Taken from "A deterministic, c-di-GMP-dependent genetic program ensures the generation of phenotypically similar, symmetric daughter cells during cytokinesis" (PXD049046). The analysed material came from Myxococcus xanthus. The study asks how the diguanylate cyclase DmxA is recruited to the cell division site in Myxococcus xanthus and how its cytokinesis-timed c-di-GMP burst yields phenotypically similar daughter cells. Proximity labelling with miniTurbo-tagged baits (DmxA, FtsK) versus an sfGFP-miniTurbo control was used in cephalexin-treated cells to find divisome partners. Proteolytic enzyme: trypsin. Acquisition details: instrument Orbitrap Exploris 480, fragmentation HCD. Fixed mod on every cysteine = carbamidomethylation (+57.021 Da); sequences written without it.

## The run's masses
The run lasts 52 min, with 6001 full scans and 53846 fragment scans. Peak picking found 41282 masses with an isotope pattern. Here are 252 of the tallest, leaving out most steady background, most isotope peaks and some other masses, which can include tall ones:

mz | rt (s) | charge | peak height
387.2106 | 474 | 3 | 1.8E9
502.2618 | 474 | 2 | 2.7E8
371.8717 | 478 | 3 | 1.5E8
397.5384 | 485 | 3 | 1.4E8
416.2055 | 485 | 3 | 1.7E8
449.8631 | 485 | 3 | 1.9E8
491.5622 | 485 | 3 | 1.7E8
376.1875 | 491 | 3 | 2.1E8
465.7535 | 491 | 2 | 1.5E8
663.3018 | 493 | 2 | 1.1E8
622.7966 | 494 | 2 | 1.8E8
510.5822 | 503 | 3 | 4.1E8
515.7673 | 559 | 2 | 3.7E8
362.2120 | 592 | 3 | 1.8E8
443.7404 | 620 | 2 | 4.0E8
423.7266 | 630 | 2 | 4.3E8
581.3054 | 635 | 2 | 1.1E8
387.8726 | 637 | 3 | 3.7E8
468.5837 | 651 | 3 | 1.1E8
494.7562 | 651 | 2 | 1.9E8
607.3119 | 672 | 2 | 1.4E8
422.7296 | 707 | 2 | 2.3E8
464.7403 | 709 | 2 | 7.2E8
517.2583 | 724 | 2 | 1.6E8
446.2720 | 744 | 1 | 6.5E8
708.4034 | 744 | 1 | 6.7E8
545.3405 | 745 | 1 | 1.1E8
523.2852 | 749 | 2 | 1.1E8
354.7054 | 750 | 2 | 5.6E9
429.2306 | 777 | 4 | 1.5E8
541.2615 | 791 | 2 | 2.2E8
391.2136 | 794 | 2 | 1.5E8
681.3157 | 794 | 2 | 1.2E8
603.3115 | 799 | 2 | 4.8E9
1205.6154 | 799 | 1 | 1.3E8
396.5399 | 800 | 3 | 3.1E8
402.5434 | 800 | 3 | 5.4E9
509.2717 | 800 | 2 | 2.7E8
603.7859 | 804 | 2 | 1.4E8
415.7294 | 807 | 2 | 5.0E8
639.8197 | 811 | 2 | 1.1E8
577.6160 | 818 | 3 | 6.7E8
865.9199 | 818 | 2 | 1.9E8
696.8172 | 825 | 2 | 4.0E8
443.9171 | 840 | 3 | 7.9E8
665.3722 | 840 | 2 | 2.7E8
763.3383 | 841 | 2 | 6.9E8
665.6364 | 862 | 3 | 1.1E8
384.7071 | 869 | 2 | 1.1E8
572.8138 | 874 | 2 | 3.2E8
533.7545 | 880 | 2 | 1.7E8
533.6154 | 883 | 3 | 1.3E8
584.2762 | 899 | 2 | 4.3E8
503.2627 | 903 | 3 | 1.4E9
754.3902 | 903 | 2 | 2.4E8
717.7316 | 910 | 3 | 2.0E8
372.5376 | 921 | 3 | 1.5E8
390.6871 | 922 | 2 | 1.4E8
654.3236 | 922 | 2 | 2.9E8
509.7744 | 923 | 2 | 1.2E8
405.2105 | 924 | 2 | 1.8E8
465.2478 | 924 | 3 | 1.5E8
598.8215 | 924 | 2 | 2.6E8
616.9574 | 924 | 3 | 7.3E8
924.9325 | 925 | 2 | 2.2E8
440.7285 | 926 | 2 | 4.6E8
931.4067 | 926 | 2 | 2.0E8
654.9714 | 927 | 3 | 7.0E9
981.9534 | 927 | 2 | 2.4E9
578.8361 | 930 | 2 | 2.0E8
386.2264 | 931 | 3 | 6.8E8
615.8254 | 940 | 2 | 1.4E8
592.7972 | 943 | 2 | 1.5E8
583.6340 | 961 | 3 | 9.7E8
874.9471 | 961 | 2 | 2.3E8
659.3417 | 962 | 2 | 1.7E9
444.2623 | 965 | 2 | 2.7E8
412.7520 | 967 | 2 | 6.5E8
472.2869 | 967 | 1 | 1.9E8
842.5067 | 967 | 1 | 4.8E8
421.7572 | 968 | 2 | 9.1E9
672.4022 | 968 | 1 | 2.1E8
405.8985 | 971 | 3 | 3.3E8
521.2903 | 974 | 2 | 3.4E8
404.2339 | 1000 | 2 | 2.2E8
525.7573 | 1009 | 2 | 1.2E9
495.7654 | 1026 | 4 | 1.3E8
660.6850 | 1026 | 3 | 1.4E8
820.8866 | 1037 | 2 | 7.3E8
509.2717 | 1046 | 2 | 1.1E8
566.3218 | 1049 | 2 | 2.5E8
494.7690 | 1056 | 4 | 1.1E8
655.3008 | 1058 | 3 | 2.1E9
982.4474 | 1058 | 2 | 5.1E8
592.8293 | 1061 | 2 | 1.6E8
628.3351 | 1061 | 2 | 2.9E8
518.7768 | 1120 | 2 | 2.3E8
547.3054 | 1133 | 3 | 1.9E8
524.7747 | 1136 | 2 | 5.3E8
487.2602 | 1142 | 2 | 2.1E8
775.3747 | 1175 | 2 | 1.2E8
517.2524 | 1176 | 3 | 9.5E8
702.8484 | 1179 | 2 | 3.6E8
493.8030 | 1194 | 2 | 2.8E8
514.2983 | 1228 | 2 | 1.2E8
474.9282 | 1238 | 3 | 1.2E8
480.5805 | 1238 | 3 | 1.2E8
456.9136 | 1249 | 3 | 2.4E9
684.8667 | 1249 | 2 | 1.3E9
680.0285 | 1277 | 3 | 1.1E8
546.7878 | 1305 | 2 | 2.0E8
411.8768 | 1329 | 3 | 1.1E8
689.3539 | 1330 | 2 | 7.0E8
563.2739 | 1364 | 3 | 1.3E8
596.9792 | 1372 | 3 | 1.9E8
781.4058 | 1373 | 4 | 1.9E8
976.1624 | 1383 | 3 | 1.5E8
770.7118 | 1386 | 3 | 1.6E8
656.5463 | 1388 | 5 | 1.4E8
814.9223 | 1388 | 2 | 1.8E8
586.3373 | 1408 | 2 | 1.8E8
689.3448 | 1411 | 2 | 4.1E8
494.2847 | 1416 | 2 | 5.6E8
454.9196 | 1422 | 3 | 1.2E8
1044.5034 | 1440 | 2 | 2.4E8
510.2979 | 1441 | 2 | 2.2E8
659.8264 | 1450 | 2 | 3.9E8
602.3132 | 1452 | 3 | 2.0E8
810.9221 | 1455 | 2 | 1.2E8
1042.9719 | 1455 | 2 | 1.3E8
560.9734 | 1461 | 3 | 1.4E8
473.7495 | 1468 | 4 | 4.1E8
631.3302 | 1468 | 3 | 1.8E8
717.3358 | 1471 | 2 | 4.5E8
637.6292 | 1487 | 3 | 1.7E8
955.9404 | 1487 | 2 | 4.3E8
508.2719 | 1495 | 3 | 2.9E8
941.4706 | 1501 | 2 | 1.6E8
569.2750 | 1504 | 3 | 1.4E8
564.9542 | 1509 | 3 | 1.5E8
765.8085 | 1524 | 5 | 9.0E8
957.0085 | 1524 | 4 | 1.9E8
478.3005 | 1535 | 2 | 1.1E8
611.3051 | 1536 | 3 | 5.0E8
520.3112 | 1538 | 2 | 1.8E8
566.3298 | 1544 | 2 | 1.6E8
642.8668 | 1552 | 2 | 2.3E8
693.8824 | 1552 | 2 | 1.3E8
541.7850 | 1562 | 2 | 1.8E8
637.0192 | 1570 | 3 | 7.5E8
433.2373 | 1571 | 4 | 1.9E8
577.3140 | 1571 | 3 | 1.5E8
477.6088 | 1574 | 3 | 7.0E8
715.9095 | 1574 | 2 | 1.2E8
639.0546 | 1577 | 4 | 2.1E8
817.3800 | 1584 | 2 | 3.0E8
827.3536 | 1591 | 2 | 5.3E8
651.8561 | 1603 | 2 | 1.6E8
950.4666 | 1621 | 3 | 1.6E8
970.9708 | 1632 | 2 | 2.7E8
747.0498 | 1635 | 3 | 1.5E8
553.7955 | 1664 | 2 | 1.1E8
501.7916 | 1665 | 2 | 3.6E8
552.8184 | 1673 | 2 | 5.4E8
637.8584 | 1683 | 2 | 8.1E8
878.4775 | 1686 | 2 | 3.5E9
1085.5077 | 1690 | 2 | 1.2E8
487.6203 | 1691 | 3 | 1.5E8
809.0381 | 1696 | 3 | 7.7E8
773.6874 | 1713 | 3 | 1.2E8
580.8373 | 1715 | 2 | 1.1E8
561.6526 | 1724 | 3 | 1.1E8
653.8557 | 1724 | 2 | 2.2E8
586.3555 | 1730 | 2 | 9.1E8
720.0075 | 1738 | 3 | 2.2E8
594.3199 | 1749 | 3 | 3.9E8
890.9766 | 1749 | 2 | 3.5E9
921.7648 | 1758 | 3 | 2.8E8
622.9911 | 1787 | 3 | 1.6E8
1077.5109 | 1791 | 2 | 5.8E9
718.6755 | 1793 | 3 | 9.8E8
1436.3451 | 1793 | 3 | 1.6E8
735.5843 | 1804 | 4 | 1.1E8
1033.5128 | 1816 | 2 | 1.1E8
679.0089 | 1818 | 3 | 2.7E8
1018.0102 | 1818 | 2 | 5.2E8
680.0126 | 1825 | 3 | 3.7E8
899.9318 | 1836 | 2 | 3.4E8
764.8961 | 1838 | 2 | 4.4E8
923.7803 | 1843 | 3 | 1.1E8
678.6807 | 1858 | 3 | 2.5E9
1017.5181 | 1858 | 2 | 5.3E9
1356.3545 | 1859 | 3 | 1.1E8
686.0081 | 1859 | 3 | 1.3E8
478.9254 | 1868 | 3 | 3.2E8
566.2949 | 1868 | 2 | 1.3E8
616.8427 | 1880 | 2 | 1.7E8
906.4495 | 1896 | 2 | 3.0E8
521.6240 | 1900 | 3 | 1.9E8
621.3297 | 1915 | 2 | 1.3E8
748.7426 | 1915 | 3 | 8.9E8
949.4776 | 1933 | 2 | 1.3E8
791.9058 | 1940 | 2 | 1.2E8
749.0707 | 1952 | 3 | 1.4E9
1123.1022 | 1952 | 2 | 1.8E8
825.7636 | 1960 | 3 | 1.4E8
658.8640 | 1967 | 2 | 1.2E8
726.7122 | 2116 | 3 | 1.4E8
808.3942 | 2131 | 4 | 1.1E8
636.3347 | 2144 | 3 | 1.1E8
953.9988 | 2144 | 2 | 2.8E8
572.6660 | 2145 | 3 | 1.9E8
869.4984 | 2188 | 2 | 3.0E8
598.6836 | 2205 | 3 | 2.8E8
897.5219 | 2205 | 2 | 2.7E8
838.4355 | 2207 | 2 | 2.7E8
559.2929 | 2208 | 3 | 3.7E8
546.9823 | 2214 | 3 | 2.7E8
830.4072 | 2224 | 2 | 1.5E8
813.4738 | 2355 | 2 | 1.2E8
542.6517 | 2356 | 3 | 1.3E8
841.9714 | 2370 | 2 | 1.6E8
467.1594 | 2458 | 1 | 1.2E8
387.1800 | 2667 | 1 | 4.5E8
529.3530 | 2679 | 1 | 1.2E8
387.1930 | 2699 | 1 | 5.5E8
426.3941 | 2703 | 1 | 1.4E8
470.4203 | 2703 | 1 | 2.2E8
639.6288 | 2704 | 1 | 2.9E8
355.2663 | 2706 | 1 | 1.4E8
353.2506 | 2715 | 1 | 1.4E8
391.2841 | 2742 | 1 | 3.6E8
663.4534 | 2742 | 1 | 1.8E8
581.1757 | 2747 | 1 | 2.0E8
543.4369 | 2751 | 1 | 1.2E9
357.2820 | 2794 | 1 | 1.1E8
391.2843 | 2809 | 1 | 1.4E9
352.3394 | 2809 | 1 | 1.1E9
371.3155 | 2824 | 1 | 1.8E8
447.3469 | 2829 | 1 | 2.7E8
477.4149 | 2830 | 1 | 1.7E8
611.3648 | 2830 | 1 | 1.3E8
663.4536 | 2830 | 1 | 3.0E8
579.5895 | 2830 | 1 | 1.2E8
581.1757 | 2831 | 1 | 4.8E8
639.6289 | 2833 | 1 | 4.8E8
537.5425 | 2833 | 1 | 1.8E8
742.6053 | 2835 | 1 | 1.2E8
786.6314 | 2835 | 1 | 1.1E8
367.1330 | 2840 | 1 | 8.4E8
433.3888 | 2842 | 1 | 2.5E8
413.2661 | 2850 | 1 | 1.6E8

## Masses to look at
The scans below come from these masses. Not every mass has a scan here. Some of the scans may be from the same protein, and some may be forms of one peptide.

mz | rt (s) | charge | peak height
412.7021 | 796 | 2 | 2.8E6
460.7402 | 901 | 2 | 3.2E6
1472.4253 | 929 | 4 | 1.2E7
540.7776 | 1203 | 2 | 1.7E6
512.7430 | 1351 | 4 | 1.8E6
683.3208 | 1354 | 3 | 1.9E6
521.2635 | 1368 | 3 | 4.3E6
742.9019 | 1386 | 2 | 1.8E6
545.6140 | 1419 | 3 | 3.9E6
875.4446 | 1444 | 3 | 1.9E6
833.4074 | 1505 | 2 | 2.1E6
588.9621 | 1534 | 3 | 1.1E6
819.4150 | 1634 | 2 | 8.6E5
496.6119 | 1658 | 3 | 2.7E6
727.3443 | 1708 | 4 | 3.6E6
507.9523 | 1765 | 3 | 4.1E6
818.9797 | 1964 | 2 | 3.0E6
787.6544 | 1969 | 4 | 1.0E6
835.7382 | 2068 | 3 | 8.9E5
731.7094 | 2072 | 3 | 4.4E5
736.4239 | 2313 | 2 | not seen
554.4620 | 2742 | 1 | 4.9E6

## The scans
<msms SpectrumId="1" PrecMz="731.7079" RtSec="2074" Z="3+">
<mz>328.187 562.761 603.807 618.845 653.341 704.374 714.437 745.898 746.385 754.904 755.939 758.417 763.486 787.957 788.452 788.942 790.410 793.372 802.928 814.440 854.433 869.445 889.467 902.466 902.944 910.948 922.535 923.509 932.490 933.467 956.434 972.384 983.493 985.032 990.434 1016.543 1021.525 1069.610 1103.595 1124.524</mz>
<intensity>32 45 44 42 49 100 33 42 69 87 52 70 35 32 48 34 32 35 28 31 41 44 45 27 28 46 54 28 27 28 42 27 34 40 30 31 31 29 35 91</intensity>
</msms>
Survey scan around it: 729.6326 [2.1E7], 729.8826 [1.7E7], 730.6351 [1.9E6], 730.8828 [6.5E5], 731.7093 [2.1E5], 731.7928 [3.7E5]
Suggested sequence: KPLVEALGNFPAYDYWGPR
Certainty: 60%
Other possibilities: another sequence or form (40%)
From: Type I phosphodiesterase/nucleotide pyrophosphatase family protein (MXAN_4303, Q1D4E5), if the peptide is right
Marked peaks:
| m/z | ion |
|---|---|
| 793.372 | y6+ |
| 956.434 | y7+ |
| 1124.524 | y9+ |
| 562.761 | y9++ |
| 922.535 | b9+ |
| 1069.610 | b10+ |

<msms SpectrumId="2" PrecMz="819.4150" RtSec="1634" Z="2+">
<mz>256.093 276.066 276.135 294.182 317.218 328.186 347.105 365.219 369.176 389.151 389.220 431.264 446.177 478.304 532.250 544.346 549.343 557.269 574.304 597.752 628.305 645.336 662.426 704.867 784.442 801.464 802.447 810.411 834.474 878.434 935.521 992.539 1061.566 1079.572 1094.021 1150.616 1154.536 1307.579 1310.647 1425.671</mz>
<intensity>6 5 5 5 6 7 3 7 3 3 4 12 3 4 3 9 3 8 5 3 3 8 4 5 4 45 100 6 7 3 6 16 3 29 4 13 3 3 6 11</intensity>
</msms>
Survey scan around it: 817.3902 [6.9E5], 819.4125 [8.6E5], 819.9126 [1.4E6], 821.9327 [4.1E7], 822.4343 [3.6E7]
Suggested sequence: VLDCASGTGDLALAFK
Certainty: 99%
From: Demethylmenaquinone methyltransferase (menG, A0AAE6KSW2)
Marked peaks:
| m/z | ion |
|---|---|
| 294.182 | y2+ |
| 365.219 | y3+ |
| 478.304 | y4+ |
| 549.343 | y5+ |
| 662.426 | y6+ |
| 834.474 | y8+ |
| 935.521 | y9+ |
| 992.539 | y10+ |
| 1079.572 | y11+ |
| 1150.616 | y12+ |
| 1310.647 | y13+ |
| 1425.671 | y14+ |
| 328.186 | b3+ |
| 1061.566 | y11-H2O+ |
| 810.411 | precursor-H2O++ |
| 347.105 | DCA internal |
| 389.151 | LDC internal |

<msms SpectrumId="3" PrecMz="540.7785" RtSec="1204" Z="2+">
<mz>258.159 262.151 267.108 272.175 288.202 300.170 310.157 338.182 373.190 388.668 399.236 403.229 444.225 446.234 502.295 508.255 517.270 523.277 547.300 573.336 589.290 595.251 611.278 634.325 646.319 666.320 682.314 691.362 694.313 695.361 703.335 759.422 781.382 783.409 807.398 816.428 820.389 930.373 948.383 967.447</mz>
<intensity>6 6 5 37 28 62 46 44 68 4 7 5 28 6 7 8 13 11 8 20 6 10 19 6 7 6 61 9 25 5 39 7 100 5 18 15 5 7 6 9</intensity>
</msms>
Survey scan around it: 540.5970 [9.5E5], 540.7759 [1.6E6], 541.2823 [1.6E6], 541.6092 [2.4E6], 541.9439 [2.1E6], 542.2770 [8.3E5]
Suggested sequence: LWVAASDYR
Certainty: 99%
From: Isoleucine--tRNA ligase (ileS, Q1DFE1)
Marked peaks:
| m/z | ion |
|---|---|
| 338.182 | y2+ |
| 611.278 | y5+ |
| 682.314 | y6+ |
| 781.382 | y7+ |
| 300.170 | b2+ |
| 399.236 | b3+ |
| 272.175 | a2+ |

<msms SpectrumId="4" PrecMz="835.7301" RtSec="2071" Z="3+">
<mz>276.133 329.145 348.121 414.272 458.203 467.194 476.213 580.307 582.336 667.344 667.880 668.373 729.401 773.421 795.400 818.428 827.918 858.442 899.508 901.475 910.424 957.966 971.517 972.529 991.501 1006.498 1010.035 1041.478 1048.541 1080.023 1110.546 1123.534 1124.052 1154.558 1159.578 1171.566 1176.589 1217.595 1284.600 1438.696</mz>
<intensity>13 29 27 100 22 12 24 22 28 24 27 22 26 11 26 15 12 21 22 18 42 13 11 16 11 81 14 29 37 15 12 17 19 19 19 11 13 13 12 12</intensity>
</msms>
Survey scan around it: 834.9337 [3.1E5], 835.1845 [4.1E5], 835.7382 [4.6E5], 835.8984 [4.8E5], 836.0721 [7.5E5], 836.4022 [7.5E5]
Suggested sequence: TSASFPAGDKFLELMDQSGAYAAK
Certainty: 90%
From: Demethylmenaquinone methyltransferase (menG, A0AAE6KSW2)
Marked peaks:
| m/z | ion |
|---|---|
| 580.307 | y6+ |
| 667.344 | y7+ |
| 795.400 | y8+ |
| 910.424 | y9+ |
| 1041.478 | y10+ |
| 1154.558 | y11+ |
| 957.966 | y18++ |
| 1006.498 | y19++ |
| 1080.023 | y20++ |
| 1123.534 | y21++ |
| 827.918 | y15-NH3++ |
| 329.145 | b4-H2O+ |
| 476.213 | b5-H2O+ |

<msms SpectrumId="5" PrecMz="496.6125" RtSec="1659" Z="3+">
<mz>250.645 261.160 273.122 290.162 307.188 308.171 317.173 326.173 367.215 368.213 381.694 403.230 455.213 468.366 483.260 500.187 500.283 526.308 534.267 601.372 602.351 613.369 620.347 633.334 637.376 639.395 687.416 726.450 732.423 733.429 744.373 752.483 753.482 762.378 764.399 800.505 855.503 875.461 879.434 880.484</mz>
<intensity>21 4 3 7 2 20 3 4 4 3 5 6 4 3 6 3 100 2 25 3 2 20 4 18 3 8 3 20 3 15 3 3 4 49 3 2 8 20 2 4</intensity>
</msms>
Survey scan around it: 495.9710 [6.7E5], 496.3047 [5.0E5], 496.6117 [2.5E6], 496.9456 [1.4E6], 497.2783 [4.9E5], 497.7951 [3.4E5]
Suggested sequence: HAVPEVELLPLDR
Certainty: 99%
From: Isoleucine--tRNA ligase (ileS, Q1DFE1)
Marked peaks:
| m/z | ion |
|---|---|
| 403.230 | y3+ |
| 500.283 | y4+ |
| 250.645 | y4++ |
| 613.369 | y5+ |
| 307.188 | y5++ |
| 726.450 | y6+ |
| 855.503 | y7+ |
| 308.171 | b3+ |
| 534.267 | b5+ |
| 633.334 | b6+ |
| 317.173 | b6++ |
| 762.378 | b7+ |
| 381.694 | b7++ |
| 875.461 | b8+ |
| 273.122 | y2-NH3+ |
| 483.260 | y4-NH3+ |
| 290.162 | b3-H2O+ |
| 744.373 | b7-H2O+ |
| 326.173 | VPE internal |
| 455.213 | PEVE internal |

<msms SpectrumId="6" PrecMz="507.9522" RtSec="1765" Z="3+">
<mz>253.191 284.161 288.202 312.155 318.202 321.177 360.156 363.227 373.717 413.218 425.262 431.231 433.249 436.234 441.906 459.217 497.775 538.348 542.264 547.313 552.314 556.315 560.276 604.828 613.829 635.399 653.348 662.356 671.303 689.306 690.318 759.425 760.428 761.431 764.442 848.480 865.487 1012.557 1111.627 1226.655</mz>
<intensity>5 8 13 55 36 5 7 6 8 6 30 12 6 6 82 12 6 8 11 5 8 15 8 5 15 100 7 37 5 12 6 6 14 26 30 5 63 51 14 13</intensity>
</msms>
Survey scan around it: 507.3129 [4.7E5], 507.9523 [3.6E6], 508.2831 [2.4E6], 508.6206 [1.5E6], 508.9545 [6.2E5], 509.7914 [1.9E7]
Suggested sequence: VVPDVFTEPLHLR
Certainty: 99%
From: Type I phosphodiesterase/nucleotide pyrophosphatase family protein (MXAN_4303, Q1D4E5)
Marked peaks:
| m/z | ion |
|---|---|
| 288.202 | y2+ |
| 425.262 | y3+ |
| 538.348 | y4+ |
| 635.399 | y5+ |
| 318.202 | y5++ |
| 764.442 | y6+ |
| 865.487 | y7+ |
| 433.249 | y7++ |
| 1012.557 | y8+ |
| 1111.627 | y9+ |
| 556.315 | y9++ |
| 1226.655 | y10+ |
| 613.829 | y10++ |
| 662.356 | y11++ |
| 441.906 | y11+++ |
| 373.717 | y6-H2O++ |
| 497.775 | y8-H2O++ |
| 547.313 | y9-H2O++ |
| 604.828 | y10-H2O++ |
| 653.348 | y11-H2O++ |
| 312.155 | VPD internal |

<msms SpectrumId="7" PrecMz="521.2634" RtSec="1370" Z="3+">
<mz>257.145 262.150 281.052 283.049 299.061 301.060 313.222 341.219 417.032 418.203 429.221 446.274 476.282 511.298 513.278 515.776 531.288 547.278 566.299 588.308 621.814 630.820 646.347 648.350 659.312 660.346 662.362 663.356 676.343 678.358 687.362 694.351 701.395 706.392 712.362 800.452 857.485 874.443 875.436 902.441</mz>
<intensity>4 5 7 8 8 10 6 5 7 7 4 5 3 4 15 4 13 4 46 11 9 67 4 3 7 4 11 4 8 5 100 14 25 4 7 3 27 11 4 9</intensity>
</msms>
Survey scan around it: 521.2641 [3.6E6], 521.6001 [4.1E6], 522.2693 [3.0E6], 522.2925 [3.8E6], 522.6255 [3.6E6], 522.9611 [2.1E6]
Suggested sequence: GMLETRPDWTISR
Certainty: 99%
From: Isoleucine--tRNA ligase (ileS, Q1DFE1)
Marked peaks:
| m/z | ion |
|---|---|
| 262.150 | y2+ |
| 476.282 | y4+ |
| 662.362 | y5+ |
| 874.443 | y7+ |
| 515.776 | y8++ |
| 566.299 | y9++ |
| 630.820 | y10++ |
| 687.362 | y11++ |
| 621.814 | y10-H2O++ |
| 678.358 | y11-H2O++ |

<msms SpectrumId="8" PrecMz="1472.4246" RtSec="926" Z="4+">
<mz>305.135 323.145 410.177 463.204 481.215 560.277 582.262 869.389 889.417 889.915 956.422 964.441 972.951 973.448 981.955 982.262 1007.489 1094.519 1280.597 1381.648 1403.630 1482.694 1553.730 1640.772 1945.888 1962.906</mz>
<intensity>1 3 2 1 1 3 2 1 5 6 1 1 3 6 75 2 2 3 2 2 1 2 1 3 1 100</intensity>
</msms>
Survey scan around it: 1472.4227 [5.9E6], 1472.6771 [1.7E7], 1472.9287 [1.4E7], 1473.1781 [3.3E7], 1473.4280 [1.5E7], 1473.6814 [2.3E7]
Suggested sequence: unidentified

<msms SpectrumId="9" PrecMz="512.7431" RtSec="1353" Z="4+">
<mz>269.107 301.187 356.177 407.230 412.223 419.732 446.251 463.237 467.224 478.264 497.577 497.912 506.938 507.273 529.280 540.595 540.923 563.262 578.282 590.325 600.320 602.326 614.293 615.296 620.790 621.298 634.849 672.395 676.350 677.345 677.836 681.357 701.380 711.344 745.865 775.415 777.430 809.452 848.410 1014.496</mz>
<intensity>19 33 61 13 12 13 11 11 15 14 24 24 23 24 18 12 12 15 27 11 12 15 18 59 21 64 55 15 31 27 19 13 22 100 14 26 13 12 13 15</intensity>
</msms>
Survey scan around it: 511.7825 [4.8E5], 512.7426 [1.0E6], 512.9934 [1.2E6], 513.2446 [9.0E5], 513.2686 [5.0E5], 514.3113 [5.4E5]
Suggested sequence: GEELEHLTYQHPFYER
Certainty: 99%
From: Isoleucine--tRNA ligase (ileS, Q1DFE1)
Marked peaks:
| m/z | ion |
|---|---|
| 467.224 | y3+ |
| 614.293 | y4+ |
| 711.344 | y5+ |
| 356.177 | y5++ |
| 848.410 | y6+ |
| 620.790 | y9++ |
| 677.345 | y10++ |
| 745.865 | y11++ |
| 497.577 | y11+++ |
| 540.595 | y12+++ |
| 578.282 | y13+++ |
| 621.298 | y14+++ |
| 497.912 | y11+++ isotope |

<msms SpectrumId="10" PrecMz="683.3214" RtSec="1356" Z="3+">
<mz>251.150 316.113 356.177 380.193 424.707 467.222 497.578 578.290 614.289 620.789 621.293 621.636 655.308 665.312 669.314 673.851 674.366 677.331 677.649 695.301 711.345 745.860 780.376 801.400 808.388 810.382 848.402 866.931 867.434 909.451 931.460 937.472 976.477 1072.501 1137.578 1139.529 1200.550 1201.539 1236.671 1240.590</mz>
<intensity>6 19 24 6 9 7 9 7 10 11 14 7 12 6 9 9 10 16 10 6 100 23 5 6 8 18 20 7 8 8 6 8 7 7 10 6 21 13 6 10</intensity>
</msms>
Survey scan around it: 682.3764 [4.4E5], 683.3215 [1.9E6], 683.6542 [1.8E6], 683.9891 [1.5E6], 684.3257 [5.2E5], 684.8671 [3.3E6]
The same neutral mass as scan 9, in a different charge state and at about the same time. Shared peaks include that scan's y4+, y5+, y5++, y6+, y9++, y10++, y11++ and y13+++.
Suggested sequence: GEELEHLTYQHPFYER
Certainty: 99%
From: Isoleucine--tRNA ligase (ileS, Q1DFE1)
Marked peaks:
| m/z | ion |
|---|---|
| 467.222 | y3+ |
| 614.289 | y4+ |
| 711.345 | y5+ |
| 356.177 | y5++ |
| 848.402 | y6+ |
| 424.707 | y6++ |
| 976.477 | y7+ |
| 1139.529 | y8+ |
| 1240.590 | y9+ |
| 620.789 | y9++ |
| 677.331 | y10++ |
| 745.860 | y11++ |
| 810.382 | y12++ |
| 866.931 | y13++ |
| 578.290 | y13+++ |
| 931.460 | y14++ |
| 316.113 | b3+ |
| 695.301 | b6+ |
| 808.388 | b7+ |
| 1072.501 | b9+ |
| 1200.550 | b10+ |
| 669.314 | b11++ |
| 677.649 | precursor-NH3+++ |
| 251.150 | HL internal |
| 380.193 | LEH internal |
| 621.293 | y9++ isotope |
| 867.434 | y13++ isotope |

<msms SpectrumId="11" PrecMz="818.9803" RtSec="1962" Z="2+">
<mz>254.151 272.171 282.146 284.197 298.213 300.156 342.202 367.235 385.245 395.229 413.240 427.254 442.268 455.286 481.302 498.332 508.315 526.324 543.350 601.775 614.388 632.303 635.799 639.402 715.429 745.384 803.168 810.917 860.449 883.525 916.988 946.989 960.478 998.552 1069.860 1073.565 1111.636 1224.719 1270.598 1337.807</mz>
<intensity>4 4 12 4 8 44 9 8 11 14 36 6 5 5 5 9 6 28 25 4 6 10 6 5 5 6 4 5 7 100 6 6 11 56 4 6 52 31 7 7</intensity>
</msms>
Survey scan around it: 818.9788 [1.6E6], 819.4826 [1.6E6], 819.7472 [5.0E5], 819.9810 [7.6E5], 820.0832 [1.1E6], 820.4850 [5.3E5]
Suggested sequence: EVALLLDPATAPLSVK
Certainty: 99%
From: Aminopeptidase (MXAN_6822, Q1CXD4)
Marked peaks:
| m/z | ion |
|---|---|
| 543.350 | y5+ |
| 614.388 | y6+ |
| 715.429 | y7+ |
| 883.525 | y9+ |
| 442.268 | y9++ |
| 998.552 | y10+ |
| 1111.636 | y11+ |
| 1224.719 | y12+ |
| 1337.807 | y13+ |
| 300.156 | b3+ |
| 413.240 | b4+ |
| 526.324 | b5+ |
| 639.402 | b6+ |
| 282.146 | b3-H2O+ |
| 395.229 | b4-H2O+ |
| 508.315 | b5-H2O+ |
| 385.245 | a4+ |
| 498.332 | a5+ |
| 284.197 | VAL internal |
| 298.213 | ALL internal |
| 342.202 | LLD internal |
| 455.286 | LLLD internal |
Probable co-eluting peptide: TTLREPDAAAEDLLSQLGSDTPR [z=3] - y2+ 272.171, y6+ 632.303, y7+ 745.384, y9+ 960.478, y10+ 1073.565, b12+ 1270.598

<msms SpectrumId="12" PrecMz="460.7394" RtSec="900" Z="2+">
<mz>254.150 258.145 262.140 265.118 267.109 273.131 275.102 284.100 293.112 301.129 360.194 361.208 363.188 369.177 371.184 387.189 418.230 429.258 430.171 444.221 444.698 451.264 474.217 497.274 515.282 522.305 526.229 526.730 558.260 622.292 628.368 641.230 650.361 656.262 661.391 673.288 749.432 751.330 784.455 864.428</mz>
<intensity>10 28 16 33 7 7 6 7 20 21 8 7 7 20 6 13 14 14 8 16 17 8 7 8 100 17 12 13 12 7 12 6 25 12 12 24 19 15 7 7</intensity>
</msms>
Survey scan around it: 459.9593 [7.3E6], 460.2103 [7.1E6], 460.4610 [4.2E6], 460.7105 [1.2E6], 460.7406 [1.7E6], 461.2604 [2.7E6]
Suggested sequence: no reliable match
Several fragments fit a peptide of similar m/z: TREGNDLYHEMQDTK [z=4] - y3+ 363.188, b4+ 444.221, b5+ 558.260, b6+ 673.288, y6+ 751.330

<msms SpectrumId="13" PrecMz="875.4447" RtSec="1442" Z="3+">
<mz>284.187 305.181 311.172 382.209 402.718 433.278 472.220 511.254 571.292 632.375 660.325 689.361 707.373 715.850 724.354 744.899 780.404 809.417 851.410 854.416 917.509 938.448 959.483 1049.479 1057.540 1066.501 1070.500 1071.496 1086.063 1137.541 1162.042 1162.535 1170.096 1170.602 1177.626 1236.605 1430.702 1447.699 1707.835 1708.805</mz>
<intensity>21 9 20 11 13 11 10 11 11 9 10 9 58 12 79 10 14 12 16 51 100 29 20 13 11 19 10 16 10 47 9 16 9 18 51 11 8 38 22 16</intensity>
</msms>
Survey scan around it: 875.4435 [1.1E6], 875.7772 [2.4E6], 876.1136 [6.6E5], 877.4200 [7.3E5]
Suggested sequence: TPSPAGPVPIPYPNVAQSSDTDKGTK
Certainty: 98%
From: Uncharacterized protein (MXAN_7133, Q1CWH7)
Marked peaks:
| m/z | ion |
|---|---|
| 305.181 | y3+ |
| 433.278 | y4+ |
| 851.410 | y8+ |
| 938.448 | y9+ |
| 1066.501 | y10+ |
| 1137.541 | y11+ |
| 1236.605 | y12+ |
| 1447.699 | y14+ |
| 724.354 | y14++ |
| 1707.835 | y16+ |
| 854.416 | y16++ |
| 959.483 | y18++ |
| 1057.540 | y20++ |
| 1086.063 | y21++ |
| 1170.096 | y23++ |
| 780.404 | y23+++ |
| 809.417 | y24+++ |
| 511.254 | b6+ |
| 707.373 | b8+ |
| 917.509 | b10+ |
| 1177.626 | b12+ |
| 1049.479 | y10-NH3+ |
| 715.850 | y14-NH3++ |
| 689.361 | b8-H2O+ |
| 311.172 | PNV internal |
| 382.209 | PNVA internal |
| 472.220 | PYPN internal |
| 1170.602 | y23++ isotope |

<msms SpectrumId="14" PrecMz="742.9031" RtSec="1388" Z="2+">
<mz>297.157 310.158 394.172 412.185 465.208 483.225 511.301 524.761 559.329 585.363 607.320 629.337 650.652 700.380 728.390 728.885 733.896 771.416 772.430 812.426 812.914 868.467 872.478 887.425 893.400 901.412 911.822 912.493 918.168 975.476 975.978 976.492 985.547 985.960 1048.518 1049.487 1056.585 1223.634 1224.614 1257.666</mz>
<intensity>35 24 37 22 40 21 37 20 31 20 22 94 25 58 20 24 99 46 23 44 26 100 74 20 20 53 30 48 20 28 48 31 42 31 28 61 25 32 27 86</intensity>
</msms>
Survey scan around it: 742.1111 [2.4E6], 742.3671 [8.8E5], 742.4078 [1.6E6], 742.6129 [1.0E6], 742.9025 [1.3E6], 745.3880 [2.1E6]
Suggested sequence: QVGGSALTADIEVPK
Certainty: 99%
From: 7-cyano-7-deazaguanine synthase (queC, Q1CYI2)
Marked peaks:
| m/z | ion |
|---|---|
| 585.363 | y5+ |
| 700.380 | y6+ |
| 771.416 | y7+ |
| 872.478 | y8+ |
| 985.547 | y9+ |
| 1056.585 | y10+ |
| 1257.666 | y13+ |
| 629.337 | y13++ |
| 412.185 | b5-NH3+ |
| 483.225 | b6-NH3+ |
| 1223.634 | b13-H2O+ |
| 1224.614 | b13-NH3+ |
| 733.896 | precursor-H2O++ |

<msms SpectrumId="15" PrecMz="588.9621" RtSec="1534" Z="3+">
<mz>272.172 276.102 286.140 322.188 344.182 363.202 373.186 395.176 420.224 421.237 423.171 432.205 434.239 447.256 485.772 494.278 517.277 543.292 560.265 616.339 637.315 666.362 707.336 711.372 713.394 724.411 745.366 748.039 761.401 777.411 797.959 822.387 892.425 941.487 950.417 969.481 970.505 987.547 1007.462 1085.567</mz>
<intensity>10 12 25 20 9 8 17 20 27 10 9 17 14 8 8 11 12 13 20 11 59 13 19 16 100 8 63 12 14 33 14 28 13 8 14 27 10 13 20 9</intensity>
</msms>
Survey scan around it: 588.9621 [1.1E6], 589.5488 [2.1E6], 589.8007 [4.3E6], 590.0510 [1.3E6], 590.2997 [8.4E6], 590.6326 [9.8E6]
Suggested sequence: TPVKEFLGADFQCPR
Certainty: 90%
From: Isoleucine--tRNA ligase (ileS, Q1DFE1)
Marked peaks:
| m/z | ion |
|---|---|
| 272.172 | y2+ |
| 432.205 | y3+ |
| 560.265 | y4+ |
| 707.336 | y5+ |
| 950.417 | y8+ |

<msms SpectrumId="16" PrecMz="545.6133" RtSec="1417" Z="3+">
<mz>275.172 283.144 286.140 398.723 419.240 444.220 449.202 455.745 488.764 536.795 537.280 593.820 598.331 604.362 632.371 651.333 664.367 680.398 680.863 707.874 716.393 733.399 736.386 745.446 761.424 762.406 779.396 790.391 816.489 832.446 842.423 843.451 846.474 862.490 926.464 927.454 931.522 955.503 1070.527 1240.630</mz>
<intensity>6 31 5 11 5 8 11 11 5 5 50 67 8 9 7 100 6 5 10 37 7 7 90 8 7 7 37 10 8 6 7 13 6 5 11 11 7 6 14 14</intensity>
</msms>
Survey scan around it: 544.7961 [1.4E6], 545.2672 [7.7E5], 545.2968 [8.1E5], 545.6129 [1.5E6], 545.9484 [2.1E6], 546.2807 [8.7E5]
Suggested sequence: YGLDIYNPVRPDGR
Certainty: 99%
From: Isoleucine--tRNA ligase (ileS, Q1DFE1)
Marked peaks:
| m/z | ion |
|---|---|
| 444.220 | y4+ |
| 398.723 | y7++ |
| 455.745 | y8++ |
| 537.280 | y9++ |
| 593.820 | y10++ |
| 651.333 | y11++ |
| 707.874 | y12++ |
| 736.386 | y13++ |
| 449.202 | b4+ |
| 286.140 | GLD internal |

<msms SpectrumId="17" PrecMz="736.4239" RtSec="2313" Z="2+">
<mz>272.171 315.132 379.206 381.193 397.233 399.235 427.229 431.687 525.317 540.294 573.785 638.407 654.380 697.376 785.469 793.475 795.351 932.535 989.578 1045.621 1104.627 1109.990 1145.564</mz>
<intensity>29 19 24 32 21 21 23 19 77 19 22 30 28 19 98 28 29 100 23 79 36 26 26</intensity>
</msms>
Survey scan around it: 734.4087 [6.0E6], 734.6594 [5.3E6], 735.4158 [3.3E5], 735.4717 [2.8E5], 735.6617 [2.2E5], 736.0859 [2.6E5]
Suggested sequence: LGGAQLFFLPGVPR
Certainty: 90%
From: CinA-like protein (MXAN_1438, Q1DCC8)
Marked peaks:
| m/z | ion |
|---|---|
| 272.171 | y2+ |
| 525.317 | y5+ |
| 638.407 | y6+ |
| 785.469 | y7+ |
| 932.535 | y8+ |
| 1045.621 | y9+ |
| 427.229 | b5+ |
| 399.235 | a5+ |

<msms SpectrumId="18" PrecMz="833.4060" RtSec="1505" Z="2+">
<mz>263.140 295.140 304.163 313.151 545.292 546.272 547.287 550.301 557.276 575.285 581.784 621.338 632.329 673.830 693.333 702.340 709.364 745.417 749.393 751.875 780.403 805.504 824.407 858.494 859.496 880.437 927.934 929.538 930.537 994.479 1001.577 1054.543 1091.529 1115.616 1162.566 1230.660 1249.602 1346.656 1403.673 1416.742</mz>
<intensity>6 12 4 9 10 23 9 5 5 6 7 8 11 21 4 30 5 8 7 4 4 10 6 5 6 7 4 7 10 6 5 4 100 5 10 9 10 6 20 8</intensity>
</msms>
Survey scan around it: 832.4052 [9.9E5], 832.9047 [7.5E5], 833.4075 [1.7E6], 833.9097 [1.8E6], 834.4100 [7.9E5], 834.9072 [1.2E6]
Suggested sequence: YVGPSAPNMQAFVER
Certainty: 99%
From: Type I phosphodiesterase/nucleotide pyrophosphatase family protein (MXAN_4303, Q1D4E5)
Marked peaks:
| m/z | ion |
|---|---|
| 304.163 | y2+ |
| 550.301 | y4+ |
| 621.338 | y5+ |
| 749.393 | y6+ |
| 880.437 | y7+ |
| 994.479 | y8+ |
| 1091.529 | y9+ |
| 546.272 | y9++ |
| 1162.566 | y10+ |
| 581.784 | y10++ |
| 1249.602 | y11+ |
| 1346.656 | y12+ |
| 673.830 | y12++ |
| 1403.673 | y13+ |
| 702.340 | y13++ |
| 751.875 | y14++ |
| 263.140 | b2+ |
| 575.285 | b6+ |
| 693.333 | y13-H2O++ |
| 557.276 | b6-H2O+ |
| 547.287 | a6+ |
| 824.407 | precursor-H2O++ |
| 313.151 | GPSA internal |

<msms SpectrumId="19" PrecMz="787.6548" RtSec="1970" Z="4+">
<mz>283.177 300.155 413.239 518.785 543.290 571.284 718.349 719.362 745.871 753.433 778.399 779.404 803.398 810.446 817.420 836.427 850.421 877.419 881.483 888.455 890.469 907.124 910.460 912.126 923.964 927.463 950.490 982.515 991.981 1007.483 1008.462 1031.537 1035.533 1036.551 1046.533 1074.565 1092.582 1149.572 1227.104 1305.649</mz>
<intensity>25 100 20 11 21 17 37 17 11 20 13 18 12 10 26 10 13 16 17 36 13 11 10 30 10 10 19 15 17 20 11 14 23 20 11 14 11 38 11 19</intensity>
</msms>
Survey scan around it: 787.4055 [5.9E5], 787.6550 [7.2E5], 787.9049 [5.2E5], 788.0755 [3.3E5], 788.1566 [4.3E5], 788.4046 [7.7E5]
Suggested sequence: unknown

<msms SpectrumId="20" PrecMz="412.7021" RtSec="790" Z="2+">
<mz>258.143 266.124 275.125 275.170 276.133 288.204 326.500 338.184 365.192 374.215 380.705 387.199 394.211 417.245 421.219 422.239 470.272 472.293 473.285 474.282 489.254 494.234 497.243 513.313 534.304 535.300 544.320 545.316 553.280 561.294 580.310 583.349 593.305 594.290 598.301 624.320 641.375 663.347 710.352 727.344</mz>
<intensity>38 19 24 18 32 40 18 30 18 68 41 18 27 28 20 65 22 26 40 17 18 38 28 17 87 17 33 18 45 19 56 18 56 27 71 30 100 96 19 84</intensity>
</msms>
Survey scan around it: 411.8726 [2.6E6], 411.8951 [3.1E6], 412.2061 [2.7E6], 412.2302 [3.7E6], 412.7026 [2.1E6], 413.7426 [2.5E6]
Suggested sequence: no peptide assigned
Several fragments fit a peptide of similar m/z: DIQHVPAVQAR [z=3] - y3+ 374.215, y4+ 473.285, b4+ 494.234, y5+ 544.320, b5+ 593.305, y6+ 641.375

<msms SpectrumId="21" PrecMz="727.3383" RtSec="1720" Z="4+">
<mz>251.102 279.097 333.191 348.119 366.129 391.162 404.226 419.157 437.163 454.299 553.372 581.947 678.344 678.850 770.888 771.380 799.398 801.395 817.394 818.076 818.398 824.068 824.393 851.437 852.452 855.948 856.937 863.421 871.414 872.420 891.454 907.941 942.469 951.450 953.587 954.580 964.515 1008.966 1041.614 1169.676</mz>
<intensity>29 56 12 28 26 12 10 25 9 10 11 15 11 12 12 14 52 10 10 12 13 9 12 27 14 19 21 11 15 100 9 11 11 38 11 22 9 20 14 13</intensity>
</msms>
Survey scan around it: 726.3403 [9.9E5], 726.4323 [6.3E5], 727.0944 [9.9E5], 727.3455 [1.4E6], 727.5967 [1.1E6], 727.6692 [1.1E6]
Suggested sequence: unassigned

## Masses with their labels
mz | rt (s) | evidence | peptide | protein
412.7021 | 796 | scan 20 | unknown | -
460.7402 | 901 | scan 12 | unknown | -
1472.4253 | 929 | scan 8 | unknown | -
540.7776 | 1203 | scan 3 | LWVAASDYR | ileS
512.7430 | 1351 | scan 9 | GEELEHLTYQHPFYER | ileS
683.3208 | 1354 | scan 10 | GEELEHLTYQHPFYER | ileS
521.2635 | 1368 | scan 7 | GMLETRPDWTISR | ileS
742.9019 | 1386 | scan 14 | QVGGSALTADIEVPK | queC
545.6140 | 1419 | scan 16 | YGLDIYNPVRPDGR | ileS
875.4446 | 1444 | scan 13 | TPSPAGPVPIPYPNVAQSSDTDKGTK | Uncharacterized protein (Q1CWH7)
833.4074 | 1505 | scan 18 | YVGPSAPNMQAFVER | Type I phosphodiesterase/nucleotide pyrophosphatase family protein (Q1D4E5)
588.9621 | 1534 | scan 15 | TPVKEFLGADFQCPR | ileS
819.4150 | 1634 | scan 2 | VLDCASGTGDLALAFK | menG
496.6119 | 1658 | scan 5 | HAVPEVELLPLDR | ileS
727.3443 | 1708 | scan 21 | unknown | -
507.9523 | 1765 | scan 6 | VVPDVFTEPLHLR | Type I phosphodiesterase/nucleotide pyrophosphatase family protein (Q1D4E5)
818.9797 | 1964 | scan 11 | EVALLLDPATAPLSVK | Aminopeptidase (Q1CXD4)
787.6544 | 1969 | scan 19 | unknown | -
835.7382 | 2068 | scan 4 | TSASFPAGDKFLELMDQSGAYAAK | menG
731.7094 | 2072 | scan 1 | KPLVEALGNFPAYDYWGPR (uncertain) | Type I phosphodiesterase/nucleotide pyrophosphatase family protein (Q1D4E5), if the peptide is right
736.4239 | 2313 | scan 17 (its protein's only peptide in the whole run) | LGGAQLFFLPGVPR | MXAN_1438 (rests on one peptide)
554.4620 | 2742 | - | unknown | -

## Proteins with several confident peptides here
- Scans 2 and 4: 2 peptides of Demethylmenaquinone methyltransferase (menG, A0AAE6KSW2). These scans cover residues 47-62 and 188-211 of its 229 residues.
- Scans 3, 5, 7, 9, 10, 15 and 16: 6 peptides of Isoleucine--tRNA ligase (ileS, Q1DFE1). These scans cover residues 326-341, 377-390, 489-501, 545-559, 665-673 and 712-724 of its 966 residues.
- Scans 6 and 18: 2 peptides of Type I phosphodiesterase/nucleotide pyrophosphatase family protein (MXAN_4303, Q1D4E5). These scans cover residues 16-30 and 132-144 of its 461 residues. Scan 1 may belong here too.